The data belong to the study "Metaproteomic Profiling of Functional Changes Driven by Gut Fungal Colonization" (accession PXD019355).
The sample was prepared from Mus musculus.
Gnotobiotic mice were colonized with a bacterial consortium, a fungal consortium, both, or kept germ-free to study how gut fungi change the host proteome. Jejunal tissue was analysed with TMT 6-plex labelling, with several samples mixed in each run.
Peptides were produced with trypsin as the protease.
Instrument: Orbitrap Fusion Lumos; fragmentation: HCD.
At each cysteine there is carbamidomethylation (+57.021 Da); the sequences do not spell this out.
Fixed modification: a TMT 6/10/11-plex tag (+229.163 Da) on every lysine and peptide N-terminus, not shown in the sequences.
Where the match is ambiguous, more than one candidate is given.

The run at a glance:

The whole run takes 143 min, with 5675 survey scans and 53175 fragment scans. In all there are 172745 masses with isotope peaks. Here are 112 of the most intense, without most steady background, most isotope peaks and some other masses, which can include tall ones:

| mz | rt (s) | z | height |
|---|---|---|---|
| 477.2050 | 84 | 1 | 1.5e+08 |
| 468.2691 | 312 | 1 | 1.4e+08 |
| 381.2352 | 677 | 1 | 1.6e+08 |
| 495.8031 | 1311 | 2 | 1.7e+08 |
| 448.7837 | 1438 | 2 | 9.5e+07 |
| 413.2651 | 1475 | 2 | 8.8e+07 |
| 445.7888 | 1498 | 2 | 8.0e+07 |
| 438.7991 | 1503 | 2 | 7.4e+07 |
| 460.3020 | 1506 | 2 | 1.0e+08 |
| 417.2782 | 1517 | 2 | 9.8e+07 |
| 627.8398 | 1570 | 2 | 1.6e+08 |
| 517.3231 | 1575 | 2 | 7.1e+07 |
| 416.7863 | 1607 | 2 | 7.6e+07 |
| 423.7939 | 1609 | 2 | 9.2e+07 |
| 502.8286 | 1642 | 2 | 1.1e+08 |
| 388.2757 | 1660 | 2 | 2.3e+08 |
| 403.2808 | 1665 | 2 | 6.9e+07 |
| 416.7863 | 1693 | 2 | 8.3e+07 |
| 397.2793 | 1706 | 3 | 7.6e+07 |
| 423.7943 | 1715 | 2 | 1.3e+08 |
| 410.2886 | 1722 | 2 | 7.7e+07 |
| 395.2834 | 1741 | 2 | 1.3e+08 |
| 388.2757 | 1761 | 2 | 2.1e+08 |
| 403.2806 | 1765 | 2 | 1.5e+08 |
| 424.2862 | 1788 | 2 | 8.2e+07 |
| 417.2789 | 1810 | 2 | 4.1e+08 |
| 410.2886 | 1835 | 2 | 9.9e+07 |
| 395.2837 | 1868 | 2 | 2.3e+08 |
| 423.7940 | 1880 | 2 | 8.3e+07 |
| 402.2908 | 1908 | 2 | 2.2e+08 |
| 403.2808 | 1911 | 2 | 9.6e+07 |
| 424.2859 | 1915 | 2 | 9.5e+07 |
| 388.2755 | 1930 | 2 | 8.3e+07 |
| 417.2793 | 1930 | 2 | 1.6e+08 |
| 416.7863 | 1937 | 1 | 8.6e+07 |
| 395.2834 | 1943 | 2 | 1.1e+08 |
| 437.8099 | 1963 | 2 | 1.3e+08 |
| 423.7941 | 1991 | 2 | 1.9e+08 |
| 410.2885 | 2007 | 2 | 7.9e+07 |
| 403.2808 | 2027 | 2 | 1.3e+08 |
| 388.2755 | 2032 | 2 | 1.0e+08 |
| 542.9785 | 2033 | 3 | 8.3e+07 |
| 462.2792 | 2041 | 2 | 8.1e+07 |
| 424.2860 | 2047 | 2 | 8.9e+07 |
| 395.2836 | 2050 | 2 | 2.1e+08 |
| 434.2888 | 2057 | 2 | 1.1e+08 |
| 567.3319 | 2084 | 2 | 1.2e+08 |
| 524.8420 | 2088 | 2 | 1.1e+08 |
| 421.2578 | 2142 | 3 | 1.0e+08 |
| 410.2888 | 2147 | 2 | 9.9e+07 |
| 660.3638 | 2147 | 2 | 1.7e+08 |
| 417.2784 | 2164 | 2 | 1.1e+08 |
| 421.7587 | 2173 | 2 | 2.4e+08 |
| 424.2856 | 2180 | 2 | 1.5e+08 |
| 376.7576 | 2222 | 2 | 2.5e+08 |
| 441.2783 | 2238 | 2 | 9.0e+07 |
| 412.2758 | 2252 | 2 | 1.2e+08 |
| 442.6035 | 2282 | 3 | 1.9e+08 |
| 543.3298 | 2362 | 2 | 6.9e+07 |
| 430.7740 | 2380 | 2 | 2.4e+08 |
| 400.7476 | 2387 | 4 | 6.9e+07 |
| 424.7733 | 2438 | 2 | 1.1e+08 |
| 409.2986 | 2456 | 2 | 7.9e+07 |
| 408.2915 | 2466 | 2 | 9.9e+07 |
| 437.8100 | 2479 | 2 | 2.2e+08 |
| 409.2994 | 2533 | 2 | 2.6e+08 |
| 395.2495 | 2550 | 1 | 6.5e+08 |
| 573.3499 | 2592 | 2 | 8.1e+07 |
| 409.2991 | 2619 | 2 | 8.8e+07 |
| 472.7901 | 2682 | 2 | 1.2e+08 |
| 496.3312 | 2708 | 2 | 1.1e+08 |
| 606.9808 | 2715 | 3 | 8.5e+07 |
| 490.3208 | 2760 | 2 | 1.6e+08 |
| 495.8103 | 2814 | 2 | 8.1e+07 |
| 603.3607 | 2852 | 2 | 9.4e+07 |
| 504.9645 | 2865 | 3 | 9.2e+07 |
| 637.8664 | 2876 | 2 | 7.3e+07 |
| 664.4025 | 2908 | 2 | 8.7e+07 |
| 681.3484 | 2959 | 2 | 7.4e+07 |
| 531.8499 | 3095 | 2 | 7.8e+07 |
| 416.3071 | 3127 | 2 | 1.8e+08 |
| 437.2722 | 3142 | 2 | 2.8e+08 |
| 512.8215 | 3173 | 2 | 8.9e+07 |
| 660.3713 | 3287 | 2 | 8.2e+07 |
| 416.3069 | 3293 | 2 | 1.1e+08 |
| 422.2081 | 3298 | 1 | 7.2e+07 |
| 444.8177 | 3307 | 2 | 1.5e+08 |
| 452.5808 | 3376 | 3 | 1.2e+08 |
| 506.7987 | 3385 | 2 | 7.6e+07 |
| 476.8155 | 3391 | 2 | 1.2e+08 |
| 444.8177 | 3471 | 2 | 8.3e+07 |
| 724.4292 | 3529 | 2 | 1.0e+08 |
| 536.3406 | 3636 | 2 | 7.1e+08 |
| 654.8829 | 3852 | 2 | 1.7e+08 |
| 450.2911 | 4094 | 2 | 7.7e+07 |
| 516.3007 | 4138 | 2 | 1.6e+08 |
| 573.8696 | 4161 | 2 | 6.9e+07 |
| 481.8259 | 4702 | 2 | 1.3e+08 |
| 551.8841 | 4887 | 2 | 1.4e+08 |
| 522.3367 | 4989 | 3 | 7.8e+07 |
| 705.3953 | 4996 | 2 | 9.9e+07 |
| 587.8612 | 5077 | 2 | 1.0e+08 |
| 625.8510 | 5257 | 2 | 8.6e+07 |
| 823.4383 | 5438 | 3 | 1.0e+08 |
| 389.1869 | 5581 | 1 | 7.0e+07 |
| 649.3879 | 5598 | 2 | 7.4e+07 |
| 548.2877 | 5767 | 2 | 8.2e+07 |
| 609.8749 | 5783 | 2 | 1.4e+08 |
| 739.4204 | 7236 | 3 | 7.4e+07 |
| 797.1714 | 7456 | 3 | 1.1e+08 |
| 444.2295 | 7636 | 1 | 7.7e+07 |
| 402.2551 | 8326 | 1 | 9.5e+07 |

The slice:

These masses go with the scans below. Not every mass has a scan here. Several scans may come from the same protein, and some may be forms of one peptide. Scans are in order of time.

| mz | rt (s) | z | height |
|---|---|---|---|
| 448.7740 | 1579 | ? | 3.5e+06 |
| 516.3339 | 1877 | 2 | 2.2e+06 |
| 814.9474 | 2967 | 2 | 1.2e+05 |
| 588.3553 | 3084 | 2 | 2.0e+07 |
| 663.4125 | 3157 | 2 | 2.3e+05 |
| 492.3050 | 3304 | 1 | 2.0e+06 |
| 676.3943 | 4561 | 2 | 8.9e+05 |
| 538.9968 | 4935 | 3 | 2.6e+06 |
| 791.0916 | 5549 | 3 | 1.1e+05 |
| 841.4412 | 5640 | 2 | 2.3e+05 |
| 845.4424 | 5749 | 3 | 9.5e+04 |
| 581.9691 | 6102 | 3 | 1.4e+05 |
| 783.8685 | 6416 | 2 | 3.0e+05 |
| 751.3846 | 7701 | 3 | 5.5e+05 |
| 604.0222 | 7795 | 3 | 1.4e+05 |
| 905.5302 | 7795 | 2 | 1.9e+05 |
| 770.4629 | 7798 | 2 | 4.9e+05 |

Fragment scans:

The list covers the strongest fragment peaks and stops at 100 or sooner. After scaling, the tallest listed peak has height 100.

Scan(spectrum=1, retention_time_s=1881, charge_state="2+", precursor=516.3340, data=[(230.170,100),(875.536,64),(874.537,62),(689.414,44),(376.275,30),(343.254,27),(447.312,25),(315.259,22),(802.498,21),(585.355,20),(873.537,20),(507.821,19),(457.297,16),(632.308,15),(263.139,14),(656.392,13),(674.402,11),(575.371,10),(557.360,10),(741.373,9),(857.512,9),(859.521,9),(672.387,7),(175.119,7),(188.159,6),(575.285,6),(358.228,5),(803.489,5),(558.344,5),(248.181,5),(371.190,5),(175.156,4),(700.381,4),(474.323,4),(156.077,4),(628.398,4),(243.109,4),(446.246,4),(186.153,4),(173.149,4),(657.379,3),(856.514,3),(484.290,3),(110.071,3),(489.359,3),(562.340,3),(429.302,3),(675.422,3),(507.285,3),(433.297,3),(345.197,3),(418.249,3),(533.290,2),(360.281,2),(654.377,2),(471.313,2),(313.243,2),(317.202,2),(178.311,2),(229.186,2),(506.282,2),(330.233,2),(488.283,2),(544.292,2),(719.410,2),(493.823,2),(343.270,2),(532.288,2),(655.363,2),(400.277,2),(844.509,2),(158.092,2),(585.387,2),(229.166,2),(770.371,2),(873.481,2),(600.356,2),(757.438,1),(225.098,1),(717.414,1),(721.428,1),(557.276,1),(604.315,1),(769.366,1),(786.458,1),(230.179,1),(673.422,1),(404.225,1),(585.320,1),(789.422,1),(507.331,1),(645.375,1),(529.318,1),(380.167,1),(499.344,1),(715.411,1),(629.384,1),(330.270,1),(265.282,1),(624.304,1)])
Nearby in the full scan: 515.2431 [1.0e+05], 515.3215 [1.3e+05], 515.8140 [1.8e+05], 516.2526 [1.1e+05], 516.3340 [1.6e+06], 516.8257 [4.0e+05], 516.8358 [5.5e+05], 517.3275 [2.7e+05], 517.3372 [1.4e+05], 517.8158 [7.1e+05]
Ranking: unknown

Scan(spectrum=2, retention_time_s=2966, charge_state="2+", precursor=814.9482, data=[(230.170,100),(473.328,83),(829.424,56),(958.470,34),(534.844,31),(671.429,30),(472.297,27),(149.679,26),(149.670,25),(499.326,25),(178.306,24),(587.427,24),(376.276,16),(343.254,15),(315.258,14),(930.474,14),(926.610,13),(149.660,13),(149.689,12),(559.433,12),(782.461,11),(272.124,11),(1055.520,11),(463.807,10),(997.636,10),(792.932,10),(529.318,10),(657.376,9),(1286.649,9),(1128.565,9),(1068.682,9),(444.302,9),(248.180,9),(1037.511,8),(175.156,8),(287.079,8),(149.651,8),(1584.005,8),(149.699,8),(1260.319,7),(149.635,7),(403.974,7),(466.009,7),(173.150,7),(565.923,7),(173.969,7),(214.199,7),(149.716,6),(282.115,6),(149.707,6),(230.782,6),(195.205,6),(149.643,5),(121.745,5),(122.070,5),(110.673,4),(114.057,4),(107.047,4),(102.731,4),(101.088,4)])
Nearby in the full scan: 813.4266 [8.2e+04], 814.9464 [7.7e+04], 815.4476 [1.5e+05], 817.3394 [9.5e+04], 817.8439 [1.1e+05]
Ranking:
#1 LEGQGDEPTPK - 0.99
From: Protein SGT1 homolog (Sugt1, Q9CX34)
Ion assignments: cleaved tag = 230.17, y2 = 473.33, b6 = 829.42, b7 = 958.47, y4 = 671.43, b2 = 472.30, y1 = 376.28, b1 = 343.25, a1 = 315.26, a7 = 930.47, y5-H2O = 782.46, b8 = 1055.52, b3 = 529.32, b4 = 657.38, y10 = 1286.65, a2 = 444.30, b8-H2O = 1037.51

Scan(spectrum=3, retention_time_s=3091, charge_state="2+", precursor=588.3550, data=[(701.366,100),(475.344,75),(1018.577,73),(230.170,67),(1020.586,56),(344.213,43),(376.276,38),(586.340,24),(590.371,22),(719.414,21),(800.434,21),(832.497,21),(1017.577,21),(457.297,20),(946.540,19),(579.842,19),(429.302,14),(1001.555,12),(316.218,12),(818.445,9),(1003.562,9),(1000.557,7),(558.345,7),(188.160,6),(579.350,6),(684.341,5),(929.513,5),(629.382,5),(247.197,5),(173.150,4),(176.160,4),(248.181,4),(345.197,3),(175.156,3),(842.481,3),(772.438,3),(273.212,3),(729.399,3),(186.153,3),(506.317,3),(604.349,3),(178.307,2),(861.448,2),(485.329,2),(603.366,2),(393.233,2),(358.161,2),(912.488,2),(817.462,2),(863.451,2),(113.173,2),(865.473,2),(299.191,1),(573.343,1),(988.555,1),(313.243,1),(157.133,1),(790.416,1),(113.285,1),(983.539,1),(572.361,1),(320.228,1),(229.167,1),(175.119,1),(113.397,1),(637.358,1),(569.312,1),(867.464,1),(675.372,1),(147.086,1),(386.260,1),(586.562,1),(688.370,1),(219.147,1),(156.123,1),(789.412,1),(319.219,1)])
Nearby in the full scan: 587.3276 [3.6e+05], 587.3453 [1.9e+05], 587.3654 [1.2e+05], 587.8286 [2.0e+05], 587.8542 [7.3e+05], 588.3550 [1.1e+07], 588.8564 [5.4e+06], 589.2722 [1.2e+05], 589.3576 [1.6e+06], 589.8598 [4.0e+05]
Ranking: not identified

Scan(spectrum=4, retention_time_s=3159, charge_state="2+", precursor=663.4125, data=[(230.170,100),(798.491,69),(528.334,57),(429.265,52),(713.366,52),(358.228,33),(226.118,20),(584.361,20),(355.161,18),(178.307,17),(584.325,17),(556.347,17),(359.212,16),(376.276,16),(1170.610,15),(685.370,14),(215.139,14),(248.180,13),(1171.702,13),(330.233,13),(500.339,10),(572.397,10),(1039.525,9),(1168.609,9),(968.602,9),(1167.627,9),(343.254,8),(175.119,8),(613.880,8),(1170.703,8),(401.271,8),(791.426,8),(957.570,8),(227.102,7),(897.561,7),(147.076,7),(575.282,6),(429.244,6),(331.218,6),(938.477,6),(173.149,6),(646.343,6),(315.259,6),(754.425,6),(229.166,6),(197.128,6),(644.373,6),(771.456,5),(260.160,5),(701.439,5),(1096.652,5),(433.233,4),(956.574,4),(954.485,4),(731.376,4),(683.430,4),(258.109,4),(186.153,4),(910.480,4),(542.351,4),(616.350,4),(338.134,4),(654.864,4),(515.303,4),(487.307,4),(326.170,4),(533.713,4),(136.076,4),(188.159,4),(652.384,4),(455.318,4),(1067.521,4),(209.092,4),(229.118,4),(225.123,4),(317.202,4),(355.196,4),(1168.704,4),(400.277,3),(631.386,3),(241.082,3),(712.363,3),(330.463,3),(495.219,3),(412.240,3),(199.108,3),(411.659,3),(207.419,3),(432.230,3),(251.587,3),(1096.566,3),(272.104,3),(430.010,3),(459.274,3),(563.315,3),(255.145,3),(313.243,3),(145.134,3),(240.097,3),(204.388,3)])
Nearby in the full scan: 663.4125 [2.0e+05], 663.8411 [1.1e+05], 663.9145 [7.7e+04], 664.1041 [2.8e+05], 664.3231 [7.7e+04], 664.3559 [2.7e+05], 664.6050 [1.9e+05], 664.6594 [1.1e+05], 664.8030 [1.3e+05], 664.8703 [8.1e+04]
Ranking:
#1 QAVPEKPV - 0.99
From: Activated RNA polymerase II transcriptional coactivator p15 (Sub1, P11031)
Ion assignments: cleaved tag = 230.17, y5 = 798.49, b3 = 528.33, b2 = 429.27, b1 = 358.23, int(PEK) = 584.36, b6 2+ = 556.35, y2 = 215.14, a1 = 330.23, a3 = 500.34, y3 = 572.40, y7 = 968.60, a2 = 401.27, y6 = 897.56, b5 = 754.43, y2-H2O = 197.13, y4 = 701.44, y4-H2O = 683.43, int(VPE) = 326.17, b2-NH3 = 412.24

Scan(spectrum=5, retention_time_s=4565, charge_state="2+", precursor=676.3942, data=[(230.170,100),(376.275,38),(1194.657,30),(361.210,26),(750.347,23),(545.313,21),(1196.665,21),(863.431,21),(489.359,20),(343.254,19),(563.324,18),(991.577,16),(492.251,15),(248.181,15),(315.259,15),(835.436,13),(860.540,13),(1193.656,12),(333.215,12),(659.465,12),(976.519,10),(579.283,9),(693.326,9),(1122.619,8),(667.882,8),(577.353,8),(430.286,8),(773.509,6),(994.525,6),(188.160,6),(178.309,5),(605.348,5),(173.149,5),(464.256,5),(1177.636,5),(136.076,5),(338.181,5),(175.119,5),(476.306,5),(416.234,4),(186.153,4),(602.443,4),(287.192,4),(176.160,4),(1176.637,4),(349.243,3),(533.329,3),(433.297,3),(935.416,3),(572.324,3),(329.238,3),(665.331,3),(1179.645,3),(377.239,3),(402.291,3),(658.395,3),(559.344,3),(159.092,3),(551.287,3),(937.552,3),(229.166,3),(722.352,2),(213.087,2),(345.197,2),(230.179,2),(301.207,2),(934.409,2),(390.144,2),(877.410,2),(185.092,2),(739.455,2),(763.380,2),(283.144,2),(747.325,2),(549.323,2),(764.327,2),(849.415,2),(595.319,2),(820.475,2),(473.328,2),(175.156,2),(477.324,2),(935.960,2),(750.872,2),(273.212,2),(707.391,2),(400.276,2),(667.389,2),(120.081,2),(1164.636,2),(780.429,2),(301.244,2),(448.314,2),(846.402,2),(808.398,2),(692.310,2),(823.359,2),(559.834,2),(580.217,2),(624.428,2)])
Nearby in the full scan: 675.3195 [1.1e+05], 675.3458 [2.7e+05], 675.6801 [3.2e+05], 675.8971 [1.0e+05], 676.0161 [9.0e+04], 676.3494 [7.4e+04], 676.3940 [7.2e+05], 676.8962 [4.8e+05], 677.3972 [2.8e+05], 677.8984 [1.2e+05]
Ranking:
#1 MMSNGILK - 0.99
From: Adenosylhomocysteinase (Ahcy, P50247)
Ion assignments: cleaved tag = 230.17, y1 = 376.28, b1 = 361.21, b5 = 750.35, b6 = 863.43, y2 = 489.36, y7 = 991.58, b2 = 492.25, a6 = 835.44, y6 = 860.54, a1 = 333.22, y4 = 659.47, b7 = 976.52, b3 = 579.28, b4 = 693.33, precursor-NH3 2+ = 667.88, y5 = 773.51, a2 = 464.26, y3 = 602.44, a4 = 665.33, a3 = 551.29, a5 = 722.35, int(MSNG) = 390.14, precursor-H2O 2+ = 667.39, b6-NH3 = 846.40

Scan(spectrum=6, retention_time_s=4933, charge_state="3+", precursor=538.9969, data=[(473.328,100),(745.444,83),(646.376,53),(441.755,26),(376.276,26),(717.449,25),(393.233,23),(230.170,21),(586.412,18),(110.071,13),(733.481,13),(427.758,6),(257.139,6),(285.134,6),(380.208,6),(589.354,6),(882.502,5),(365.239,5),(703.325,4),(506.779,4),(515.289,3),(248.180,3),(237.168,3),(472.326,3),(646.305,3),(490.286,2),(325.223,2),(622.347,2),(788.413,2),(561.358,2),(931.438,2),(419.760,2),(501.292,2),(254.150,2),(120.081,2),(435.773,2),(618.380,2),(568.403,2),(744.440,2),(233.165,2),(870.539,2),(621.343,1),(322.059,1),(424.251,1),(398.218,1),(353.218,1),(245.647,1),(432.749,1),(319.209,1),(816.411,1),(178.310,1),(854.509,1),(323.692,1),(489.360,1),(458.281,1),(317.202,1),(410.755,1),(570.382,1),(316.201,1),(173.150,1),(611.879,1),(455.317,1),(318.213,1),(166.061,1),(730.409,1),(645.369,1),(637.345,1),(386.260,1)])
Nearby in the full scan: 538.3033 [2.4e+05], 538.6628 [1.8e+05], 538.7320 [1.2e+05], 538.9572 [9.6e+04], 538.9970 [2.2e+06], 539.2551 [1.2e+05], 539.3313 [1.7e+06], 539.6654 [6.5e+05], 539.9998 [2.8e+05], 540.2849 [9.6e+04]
Ranking:
#1 YPVGVHFLPK - 0.99
From: Adenosylhomocysteinase (Ahcy, P50247)
Ion assignments: y2 = 473.33, b5 = 745.44, b4 = 646.38, b6 2+ = 441.76, y1 = 376.28, a5 = 717.45, b1 = 393.23, cleaved tag = 230.17, y3 = 586.41, imm(H) = 110.07, y4 = 733.48, int(HF-CO) = 257.14, int(HF) = 285.13, b3 = 589.35, b6 = 882.50, a1 = 365.24, b7 2+ = 515.29, y2 2+ = 237.17, b2 = 490.29, a3 = 561.36, int(PVG) = 254.15, imm(F) = 120.08, y5 2+ = 435.77, a4 = 618.38, y3-H2O = 568.40, y5 = 870.54, int(HFL) = 398.22, int(PVGV) = 353.22, b6-H2O 2+ = 432.75, a6 = 854.51, y9 2+ = 611.88, y2-H2O = 455.32, int(PVGVHF) = 637.35

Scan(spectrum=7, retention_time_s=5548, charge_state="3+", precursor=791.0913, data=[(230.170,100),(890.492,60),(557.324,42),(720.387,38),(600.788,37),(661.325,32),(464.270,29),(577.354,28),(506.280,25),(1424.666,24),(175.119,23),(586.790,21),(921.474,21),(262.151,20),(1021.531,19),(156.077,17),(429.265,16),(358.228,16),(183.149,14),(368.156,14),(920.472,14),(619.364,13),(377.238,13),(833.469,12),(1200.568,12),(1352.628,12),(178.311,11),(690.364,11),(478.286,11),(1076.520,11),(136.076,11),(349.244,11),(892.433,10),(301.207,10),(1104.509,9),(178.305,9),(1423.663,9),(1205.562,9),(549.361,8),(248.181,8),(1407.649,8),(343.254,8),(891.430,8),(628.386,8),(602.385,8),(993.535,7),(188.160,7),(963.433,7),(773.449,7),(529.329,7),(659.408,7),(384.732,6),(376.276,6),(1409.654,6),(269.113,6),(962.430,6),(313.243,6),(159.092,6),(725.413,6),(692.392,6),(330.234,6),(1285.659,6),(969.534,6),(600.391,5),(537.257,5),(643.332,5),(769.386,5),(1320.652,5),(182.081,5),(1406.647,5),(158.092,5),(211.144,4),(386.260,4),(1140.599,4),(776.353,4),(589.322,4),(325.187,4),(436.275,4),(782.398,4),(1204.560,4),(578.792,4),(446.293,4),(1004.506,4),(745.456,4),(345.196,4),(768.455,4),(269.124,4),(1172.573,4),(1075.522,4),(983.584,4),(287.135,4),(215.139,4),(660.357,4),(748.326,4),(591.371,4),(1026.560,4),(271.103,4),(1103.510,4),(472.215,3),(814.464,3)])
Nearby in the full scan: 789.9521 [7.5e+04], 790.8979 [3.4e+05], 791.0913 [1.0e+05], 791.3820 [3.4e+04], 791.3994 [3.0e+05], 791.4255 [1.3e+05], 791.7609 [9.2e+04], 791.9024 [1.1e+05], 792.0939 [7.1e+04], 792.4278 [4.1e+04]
Ranking:
#1 QAQYLGMPINGPFKPDH - 0.99
From: Adenosylhomocysteinase (Ahcy, P50247)
Ion assignments: cleaved tag = 230.17, b6 = 890.49, b3 = 557.32, b4 = 720.39, b7 = 1021.53, y1 = 156.08, b2 = 429.27, b1 = 358.23, y3 = 368.16, b5 = 833.47, imm(Y) = 136.08, int(PFK) = 602.39, a7 = 993.54, a3 = 529.33, int(GPFK) = 659.41, y4 = 725.41, a4 = 692.39, a1 = 330.23, y6 = 969.53, y8 = 1140.60, int(PIN) = 325.19, b7-NH3 = 1004.51, int(NGP) = 269.12, y7 = 1026.56, y2 = 271.10, int(PFKPD) = 814.46

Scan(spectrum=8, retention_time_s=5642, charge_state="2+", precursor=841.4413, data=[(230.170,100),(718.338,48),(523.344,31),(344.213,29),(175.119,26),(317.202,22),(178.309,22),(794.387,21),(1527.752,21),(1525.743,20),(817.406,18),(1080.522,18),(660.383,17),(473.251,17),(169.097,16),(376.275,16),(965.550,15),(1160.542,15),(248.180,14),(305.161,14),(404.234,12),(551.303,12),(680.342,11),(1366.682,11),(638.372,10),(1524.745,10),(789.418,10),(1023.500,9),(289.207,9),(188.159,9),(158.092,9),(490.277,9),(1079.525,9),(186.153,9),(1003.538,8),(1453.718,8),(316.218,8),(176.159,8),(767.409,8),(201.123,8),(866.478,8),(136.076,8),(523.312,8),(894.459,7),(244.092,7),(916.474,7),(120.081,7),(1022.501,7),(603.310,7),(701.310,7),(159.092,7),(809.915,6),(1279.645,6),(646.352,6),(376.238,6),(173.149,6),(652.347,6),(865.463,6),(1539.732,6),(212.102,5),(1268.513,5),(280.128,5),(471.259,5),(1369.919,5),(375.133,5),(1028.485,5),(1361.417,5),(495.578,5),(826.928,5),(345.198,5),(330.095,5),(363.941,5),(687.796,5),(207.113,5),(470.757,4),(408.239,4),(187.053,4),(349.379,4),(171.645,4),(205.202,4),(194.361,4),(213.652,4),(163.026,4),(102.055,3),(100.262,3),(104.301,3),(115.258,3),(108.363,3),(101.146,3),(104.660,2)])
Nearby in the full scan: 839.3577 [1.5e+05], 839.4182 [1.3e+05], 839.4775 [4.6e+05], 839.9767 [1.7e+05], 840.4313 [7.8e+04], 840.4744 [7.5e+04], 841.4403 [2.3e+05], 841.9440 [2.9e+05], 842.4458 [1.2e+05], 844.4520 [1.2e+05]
Ranking:
#1 SSFENVEGLPAFR - 0.99
From: Lysosome membrane protein 2 (Scarb2, O35114)
Ion assignments: cleaved tag = 230.17, y1 = 175.12, b1 = 317.20, b5 = 794.39, y6 = 660.38, y4-NH3 = 473.25, y2-NH3 = 305.16, b2 = 404.23, b3 = 551.30, b4 = 680.34, y7 = 789.42, a1 = 289.21, y1-NH3 = 158.09, y4 = 490.28, b8 = 1079.53, a3 = 523.31, imm(F) = 120.08, b7 = 1022.50, a2 = 376.24, a4 = 652.35, imm(E) = 102.06

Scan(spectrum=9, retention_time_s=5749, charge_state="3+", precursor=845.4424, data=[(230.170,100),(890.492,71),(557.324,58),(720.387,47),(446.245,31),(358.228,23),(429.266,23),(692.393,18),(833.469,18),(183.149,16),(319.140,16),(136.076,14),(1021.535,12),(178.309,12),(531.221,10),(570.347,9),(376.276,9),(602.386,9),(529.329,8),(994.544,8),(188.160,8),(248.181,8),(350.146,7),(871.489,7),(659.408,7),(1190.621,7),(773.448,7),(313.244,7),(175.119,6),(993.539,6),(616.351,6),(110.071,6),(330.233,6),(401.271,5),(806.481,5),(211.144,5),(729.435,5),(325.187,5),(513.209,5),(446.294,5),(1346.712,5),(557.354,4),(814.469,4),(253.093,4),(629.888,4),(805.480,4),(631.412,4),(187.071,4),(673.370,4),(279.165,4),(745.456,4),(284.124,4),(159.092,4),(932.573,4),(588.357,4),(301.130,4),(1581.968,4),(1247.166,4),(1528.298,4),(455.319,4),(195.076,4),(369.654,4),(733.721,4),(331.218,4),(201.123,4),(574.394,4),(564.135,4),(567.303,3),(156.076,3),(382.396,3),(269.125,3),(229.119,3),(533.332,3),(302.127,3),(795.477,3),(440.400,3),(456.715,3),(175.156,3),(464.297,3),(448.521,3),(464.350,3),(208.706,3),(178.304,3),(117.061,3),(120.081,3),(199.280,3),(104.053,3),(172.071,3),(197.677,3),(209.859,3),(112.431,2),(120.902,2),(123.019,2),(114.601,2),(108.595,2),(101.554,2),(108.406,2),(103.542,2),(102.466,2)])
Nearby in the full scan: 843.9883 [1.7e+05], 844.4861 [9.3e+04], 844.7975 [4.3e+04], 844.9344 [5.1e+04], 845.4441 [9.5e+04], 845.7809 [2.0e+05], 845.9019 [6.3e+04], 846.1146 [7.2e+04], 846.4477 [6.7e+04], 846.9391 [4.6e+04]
Against scan 7, this peptide measures about 163.05 Da heavier. Shared peaks include scan 7's b1, b2, b3, b4, b5, b6 and b7. Moved by the same mass: scan 7's y3 to 531.22 (y4 here).
Ranking:
#1 QAQYLGMPINGPFKPDHY - 0.99
From: Adenosylhomocysteinase (Ahcy, P50247)
Ion assignments: cleaved tag = 230.17, b6 = 890.49, b3 = 557.32, b4 = 720.39, b1 = 358.23, b2 = 429.27, a4 = 692.39, b5 = 833.47, int(PI-CO) = 183.15, y2 = 319.14, imm(Y) = 136.08, b7 = 1021.54, y4 = 531.22, int(KPD) = 570.35, int(PFK) = 602.39, a3 = 529.33, int(PDH) = 350.15, int(GPFK) = 659.41, a7 = 993.54, imm(H) = 110.07, a1 = 330.23, a2 = 401.27, int(PI) = 211.14, int(PIN) = 325.19, y4-H2O = 513.21, int(PFKPD) = 814.47, int(DH) = 253.09, a5 = 805.48, y2-H2O = 301.13, int(KP) = 455.32, int(NGP) = 269.13, imm(F) = 120.08, imm(M) = 104.05, int(NG) = 172.07

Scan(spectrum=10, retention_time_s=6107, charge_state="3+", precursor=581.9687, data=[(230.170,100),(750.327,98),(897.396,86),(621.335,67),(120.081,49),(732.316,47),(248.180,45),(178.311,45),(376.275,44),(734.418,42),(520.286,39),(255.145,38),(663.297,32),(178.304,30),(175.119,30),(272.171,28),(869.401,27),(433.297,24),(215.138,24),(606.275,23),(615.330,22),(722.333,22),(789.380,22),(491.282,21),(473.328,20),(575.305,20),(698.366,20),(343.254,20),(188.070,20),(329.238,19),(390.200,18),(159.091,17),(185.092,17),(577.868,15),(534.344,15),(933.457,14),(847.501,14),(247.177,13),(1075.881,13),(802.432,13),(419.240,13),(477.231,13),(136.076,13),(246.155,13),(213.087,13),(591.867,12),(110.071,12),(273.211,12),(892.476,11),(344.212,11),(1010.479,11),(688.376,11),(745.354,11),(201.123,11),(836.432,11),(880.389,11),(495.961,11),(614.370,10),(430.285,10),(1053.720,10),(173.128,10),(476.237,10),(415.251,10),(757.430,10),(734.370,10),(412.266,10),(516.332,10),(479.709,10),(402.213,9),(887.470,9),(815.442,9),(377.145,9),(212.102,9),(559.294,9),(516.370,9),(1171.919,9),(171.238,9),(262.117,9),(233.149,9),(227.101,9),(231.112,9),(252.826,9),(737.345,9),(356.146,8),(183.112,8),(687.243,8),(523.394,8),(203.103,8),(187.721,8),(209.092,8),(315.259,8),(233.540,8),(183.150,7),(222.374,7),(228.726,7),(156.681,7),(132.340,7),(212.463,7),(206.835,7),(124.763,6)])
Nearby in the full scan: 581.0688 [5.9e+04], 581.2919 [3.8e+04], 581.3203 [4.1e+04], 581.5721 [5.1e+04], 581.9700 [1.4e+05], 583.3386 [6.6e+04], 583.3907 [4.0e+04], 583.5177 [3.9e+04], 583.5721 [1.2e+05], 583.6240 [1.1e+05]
Ranking:
#1 CSEGSFLLTTFPR - 0.99
From: Non-POU domain-containing octamer-binding protein (Nono, Q99K48)
Ion assignments: cleaved tag = 230.17, b5 = 750.33, b6 = 897.40, y5 = 621.34, imm(F) = 120.08, b5-H2O = 732.32, y6 = 734.42, y4 = 520.29, y2-NH3 = 255.15, b4 = 663.30, y1 = 175.12, y2 = 272.17, a6 = 869.40, b3 = 606.28, a5 = 722.33, b1 = 390.20, y7 = 847.50, y3 = 419.24, b2 = 477.23, b7 = 1010.48, y7-H2O 2+ = 415.25, y3-NH3 = 402.21

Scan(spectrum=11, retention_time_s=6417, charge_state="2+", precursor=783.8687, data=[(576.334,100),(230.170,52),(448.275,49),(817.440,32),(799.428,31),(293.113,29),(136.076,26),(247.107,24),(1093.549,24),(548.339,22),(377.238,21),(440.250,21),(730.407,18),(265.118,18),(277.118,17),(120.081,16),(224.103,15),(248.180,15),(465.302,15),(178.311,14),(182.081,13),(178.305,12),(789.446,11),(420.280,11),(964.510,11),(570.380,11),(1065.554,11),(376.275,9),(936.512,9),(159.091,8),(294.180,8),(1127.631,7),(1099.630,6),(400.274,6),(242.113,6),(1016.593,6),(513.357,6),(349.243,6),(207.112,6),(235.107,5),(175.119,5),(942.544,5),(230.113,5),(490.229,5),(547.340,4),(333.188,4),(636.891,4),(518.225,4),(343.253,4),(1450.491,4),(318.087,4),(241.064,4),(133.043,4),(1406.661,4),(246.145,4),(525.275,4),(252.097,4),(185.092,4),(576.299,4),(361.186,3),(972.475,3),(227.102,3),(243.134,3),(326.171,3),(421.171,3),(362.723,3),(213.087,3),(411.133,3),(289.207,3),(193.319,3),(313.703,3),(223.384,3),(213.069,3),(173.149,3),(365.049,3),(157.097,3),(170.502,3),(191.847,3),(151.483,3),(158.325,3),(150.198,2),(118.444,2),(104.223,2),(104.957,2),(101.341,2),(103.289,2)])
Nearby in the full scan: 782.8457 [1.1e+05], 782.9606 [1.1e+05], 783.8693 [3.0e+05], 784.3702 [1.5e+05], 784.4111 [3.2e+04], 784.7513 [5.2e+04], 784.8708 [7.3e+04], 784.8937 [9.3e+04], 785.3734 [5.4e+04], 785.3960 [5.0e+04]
Ranking:
#1 FAQPGSFEYEY - 0.99
From: Non-POU domain-containing octamer-binding protein (Nono, Q99K48)
Ion assignments: b3 = 576.33, cleaved tag = 230.17, b2 = 448.28, b6 = 817.44, b6-H2O = 799.43, y2-H2O = 293.11, imm(Y) = 136.08, b8 = 1093.55, a3 = 548.34, b1 = 377.24, b5 = 730.41, int(FE) = 277.12, imm(F) = 120.08, int(PGS-H2O) = 224.10, y1 = 182.08, a6 = 789.45, a2 = 420.28, b7 = 964.51, a8 = 1065.55, a7 = 936.51, int(PGS) = 242.11, a1 = 349.24, int(SF-CO) = 207.11, int(SF) = 235.11, int(PGSFE) = 518.23, int(GSFE) = 421.17

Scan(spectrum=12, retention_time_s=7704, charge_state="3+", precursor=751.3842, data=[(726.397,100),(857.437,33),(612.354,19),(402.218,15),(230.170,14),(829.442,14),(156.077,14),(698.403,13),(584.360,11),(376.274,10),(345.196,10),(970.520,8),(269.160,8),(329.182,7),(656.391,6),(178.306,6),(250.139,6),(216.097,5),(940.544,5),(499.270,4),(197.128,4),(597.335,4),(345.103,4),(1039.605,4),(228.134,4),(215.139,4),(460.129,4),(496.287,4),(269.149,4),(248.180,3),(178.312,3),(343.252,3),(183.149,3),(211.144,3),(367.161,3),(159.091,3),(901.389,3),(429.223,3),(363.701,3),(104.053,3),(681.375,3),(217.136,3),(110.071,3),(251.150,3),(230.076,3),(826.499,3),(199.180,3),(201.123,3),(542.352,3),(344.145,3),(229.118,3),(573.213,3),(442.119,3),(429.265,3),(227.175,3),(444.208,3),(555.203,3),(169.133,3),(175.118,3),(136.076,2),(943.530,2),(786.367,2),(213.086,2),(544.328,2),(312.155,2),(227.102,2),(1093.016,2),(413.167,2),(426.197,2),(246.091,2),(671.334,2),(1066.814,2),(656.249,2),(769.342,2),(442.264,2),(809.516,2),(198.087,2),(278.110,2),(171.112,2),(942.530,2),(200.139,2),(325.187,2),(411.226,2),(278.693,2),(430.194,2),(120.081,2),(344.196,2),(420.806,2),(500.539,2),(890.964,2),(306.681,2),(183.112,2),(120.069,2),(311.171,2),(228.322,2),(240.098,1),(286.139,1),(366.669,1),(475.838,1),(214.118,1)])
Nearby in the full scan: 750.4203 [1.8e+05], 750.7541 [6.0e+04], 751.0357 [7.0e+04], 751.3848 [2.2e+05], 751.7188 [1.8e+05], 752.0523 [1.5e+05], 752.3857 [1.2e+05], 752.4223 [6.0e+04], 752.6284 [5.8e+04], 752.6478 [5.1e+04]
Ranking:
#1 DGPLNMILDDGGDLTNLIH - 0.99
From: Adenosylhomocysteinase (Ahcy, P50247)
Ion assignments: b5 = 726.40, b6 = 857.44, b4 = 612.35, b2 = 402.22, cleaved tag = 230.17, a6 = 829.44, y1 = 156.08, a5 = 698.40, a4 = 584.36, b1 = 345.20, b7 = 970.52, y2 = 269.16, int(LTN) = 329.18, int(TN) = 216.10, b3 = 499.27, int(LT-H2O) = 197.13, y5 = 597.34, int(DDGG) = 345.10, int(LN) = 228.13, int(LT) = 215.14, y4 = 496.29, int(PL-CO) = 183.15, int(PL) = 211.14, imm(M) = 104.05, imm(H) = 110.07, y2-H2O = 251.15, int(DGG) = 230.08, int(IL-CO) = 199.18, int(LD-CO) = 201.12, int(LDD) = 344.15, int(LD) = 229.12, int(IL) = 227.18, int(DLTN) = 444.21, int(NM) = 246.09, int(LTNL) = 442.26, int(TN-H2O) = 198.09, a7 = 942.53, int(LN-CO) = 200.14, int(PLN) = 325.19, int(LTN-H2O) = 311.17, int(GDL) = 286.14

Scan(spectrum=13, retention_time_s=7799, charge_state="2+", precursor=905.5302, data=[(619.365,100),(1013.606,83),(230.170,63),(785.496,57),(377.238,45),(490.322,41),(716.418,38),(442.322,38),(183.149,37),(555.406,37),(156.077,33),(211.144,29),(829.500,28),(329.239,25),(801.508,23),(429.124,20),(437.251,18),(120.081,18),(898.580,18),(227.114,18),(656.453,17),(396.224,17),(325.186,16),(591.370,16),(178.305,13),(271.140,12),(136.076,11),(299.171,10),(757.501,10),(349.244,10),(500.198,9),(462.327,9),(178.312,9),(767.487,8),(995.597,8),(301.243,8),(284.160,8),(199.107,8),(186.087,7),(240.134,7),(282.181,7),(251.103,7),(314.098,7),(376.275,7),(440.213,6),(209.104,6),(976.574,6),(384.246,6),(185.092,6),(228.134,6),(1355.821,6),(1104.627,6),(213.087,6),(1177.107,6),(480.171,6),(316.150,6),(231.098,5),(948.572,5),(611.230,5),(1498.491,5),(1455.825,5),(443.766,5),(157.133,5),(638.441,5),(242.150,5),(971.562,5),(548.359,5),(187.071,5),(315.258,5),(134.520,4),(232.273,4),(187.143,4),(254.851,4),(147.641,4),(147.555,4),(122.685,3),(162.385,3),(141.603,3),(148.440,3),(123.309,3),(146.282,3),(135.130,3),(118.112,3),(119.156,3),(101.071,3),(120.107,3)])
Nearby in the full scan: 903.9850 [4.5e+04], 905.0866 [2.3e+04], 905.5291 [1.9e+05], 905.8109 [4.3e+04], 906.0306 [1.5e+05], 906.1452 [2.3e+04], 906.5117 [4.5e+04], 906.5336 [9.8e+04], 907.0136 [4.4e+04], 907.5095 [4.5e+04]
Ranking:
#1 VIITEIDPINALQAA - 0.99
From: Adenosylhomocysteinase (Ahcy, P50247)
Ion assignments: b7 = 1013.61, cleaved tag = 230.17, b5 = 785.50, b2 = 442.32, b3 = 555.41, b1 = 329.24, b6 = 898.58, b4 = 656.45, int(PINA) = 396.22, int(PIN) = 325.19, y3-H2O = 271.14, int(INA) = 299.17, a5 = 757.50, b5-H2O = 767.49, b7-H2O = 995.60, a1 = 301.24, int(DPIN) = 440.21, b4-H2O = 638.44, imm(Q) = 101.07

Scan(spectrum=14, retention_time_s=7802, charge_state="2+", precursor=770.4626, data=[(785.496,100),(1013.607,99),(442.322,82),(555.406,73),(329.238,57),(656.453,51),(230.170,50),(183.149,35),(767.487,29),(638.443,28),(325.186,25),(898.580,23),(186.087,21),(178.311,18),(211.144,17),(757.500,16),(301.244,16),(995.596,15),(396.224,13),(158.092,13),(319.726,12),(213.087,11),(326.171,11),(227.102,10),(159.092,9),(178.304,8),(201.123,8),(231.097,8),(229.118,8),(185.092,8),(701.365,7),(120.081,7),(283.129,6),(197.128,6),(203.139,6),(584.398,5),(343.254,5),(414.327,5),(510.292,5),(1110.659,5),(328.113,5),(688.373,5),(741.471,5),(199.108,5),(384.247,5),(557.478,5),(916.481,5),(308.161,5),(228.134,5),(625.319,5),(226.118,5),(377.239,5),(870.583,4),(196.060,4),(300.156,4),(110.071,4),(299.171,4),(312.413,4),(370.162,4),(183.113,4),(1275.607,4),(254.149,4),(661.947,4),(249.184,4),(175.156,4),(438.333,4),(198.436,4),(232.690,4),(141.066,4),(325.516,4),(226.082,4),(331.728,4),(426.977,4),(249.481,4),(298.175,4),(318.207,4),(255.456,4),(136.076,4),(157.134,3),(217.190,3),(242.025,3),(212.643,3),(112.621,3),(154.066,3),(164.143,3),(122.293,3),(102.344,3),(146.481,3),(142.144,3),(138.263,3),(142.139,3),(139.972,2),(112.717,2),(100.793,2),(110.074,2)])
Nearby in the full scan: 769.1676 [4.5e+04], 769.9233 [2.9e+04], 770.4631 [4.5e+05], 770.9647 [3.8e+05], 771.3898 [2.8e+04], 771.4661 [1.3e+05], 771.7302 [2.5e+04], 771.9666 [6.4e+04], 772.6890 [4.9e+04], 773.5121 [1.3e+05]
Relative to scan 13, this peptide measures about 270.14 Da lighter. Shared peaks include scan 13's b1, b2, b3, b4, b5, b6 and b7.
Ranking:
#1 VIITEIDPINAL - 0.99
From: Adenosylhomocysteinase (Ahcy, P50247)
Ion assignments: b5 = 785.50, b7 = 1013.61, b2 = 442.32, b3 = 555.41, b1 = 329.24, b4 = 656.45, cleaved tag = 230.17, int(PI-CO) = 183.15, b5-H2O = 767.49, b4-H2O = 638.44, int(PIN) = 325.19, b6 = 898.58, int(NA) = 186.09, int(PI) = 211.14, a5 = 757.50, a1 = 301.24, b7-H2O = 995.60, int(PINA) = 396.22, int(NA-CO) = 158.09, int(DP) = 213.09, int(IDP) = 326.17, int(ID-CO) = 201.12, int(TE) = 231.10, int(ID) = 229.12, int(DP-CO) = 185.09, y2 = 203.14, a2 = 414.33, y5-NH3 = 510.29, b8 = 1110.66, int(IN) = 228.13, y6-NH3 = 625.32, a6 = 870.58, y3-NH3 = 300.16, y3-H2O = 299.17

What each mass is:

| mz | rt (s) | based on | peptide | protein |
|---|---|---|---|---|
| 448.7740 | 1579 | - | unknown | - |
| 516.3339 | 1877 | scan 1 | unknown | - |
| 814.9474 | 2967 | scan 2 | LEGQGDEPTPK | Sugt1 |
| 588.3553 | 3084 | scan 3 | unknown | - |
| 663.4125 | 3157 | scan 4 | QAVPEKPV | Sub1 |
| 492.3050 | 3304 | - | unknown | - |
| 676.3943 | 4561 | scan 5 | MMSNGILK | Ahcy |
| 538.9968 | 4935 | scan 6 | YPVGVHFLPK | Ahcy |
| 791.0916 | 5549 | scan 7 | QAQYLGMPINGPFKPDH | Ahcy |
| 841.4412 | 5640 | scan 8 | SSFENVEGLPAFR | Scarb2 |
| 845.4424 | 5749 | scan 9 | QAQYLGMPINGPFKPDHY | Ahcy |
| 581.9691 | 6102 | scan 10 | CSEGSFLLTTFPR | Nono |
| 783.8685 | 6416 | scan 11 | FAQPGSFEYEY | Nono |
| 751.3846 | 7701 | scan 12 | DGPLNMILDDGGDLTNLIH | Ahcy |
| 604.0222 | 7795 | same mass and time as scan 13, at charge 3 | VIITEIDPINALQAA | Ahcy |
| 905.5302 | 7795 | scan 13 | VIITEIDPINALQAA | Ahcy |
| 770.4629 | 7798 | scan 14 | VIITEIDPINAL | Ahcy |

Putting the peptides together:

- Scans 5, 6, 7, 9, 12, 13 and 14: 7 peptides of Adenosylhomocysteinase (Ahcy, P50247). These scans cover residues 122-140, 167-174, 239-253, 379-388 and 413-430 of its 432 residues.
- Scans 10 and 11: 2 peptides of Non-POU domain-containing octamer-binding protein (Nono, Q99K48). These scans cover residues 210-222 and 259-269 of its 473 residues.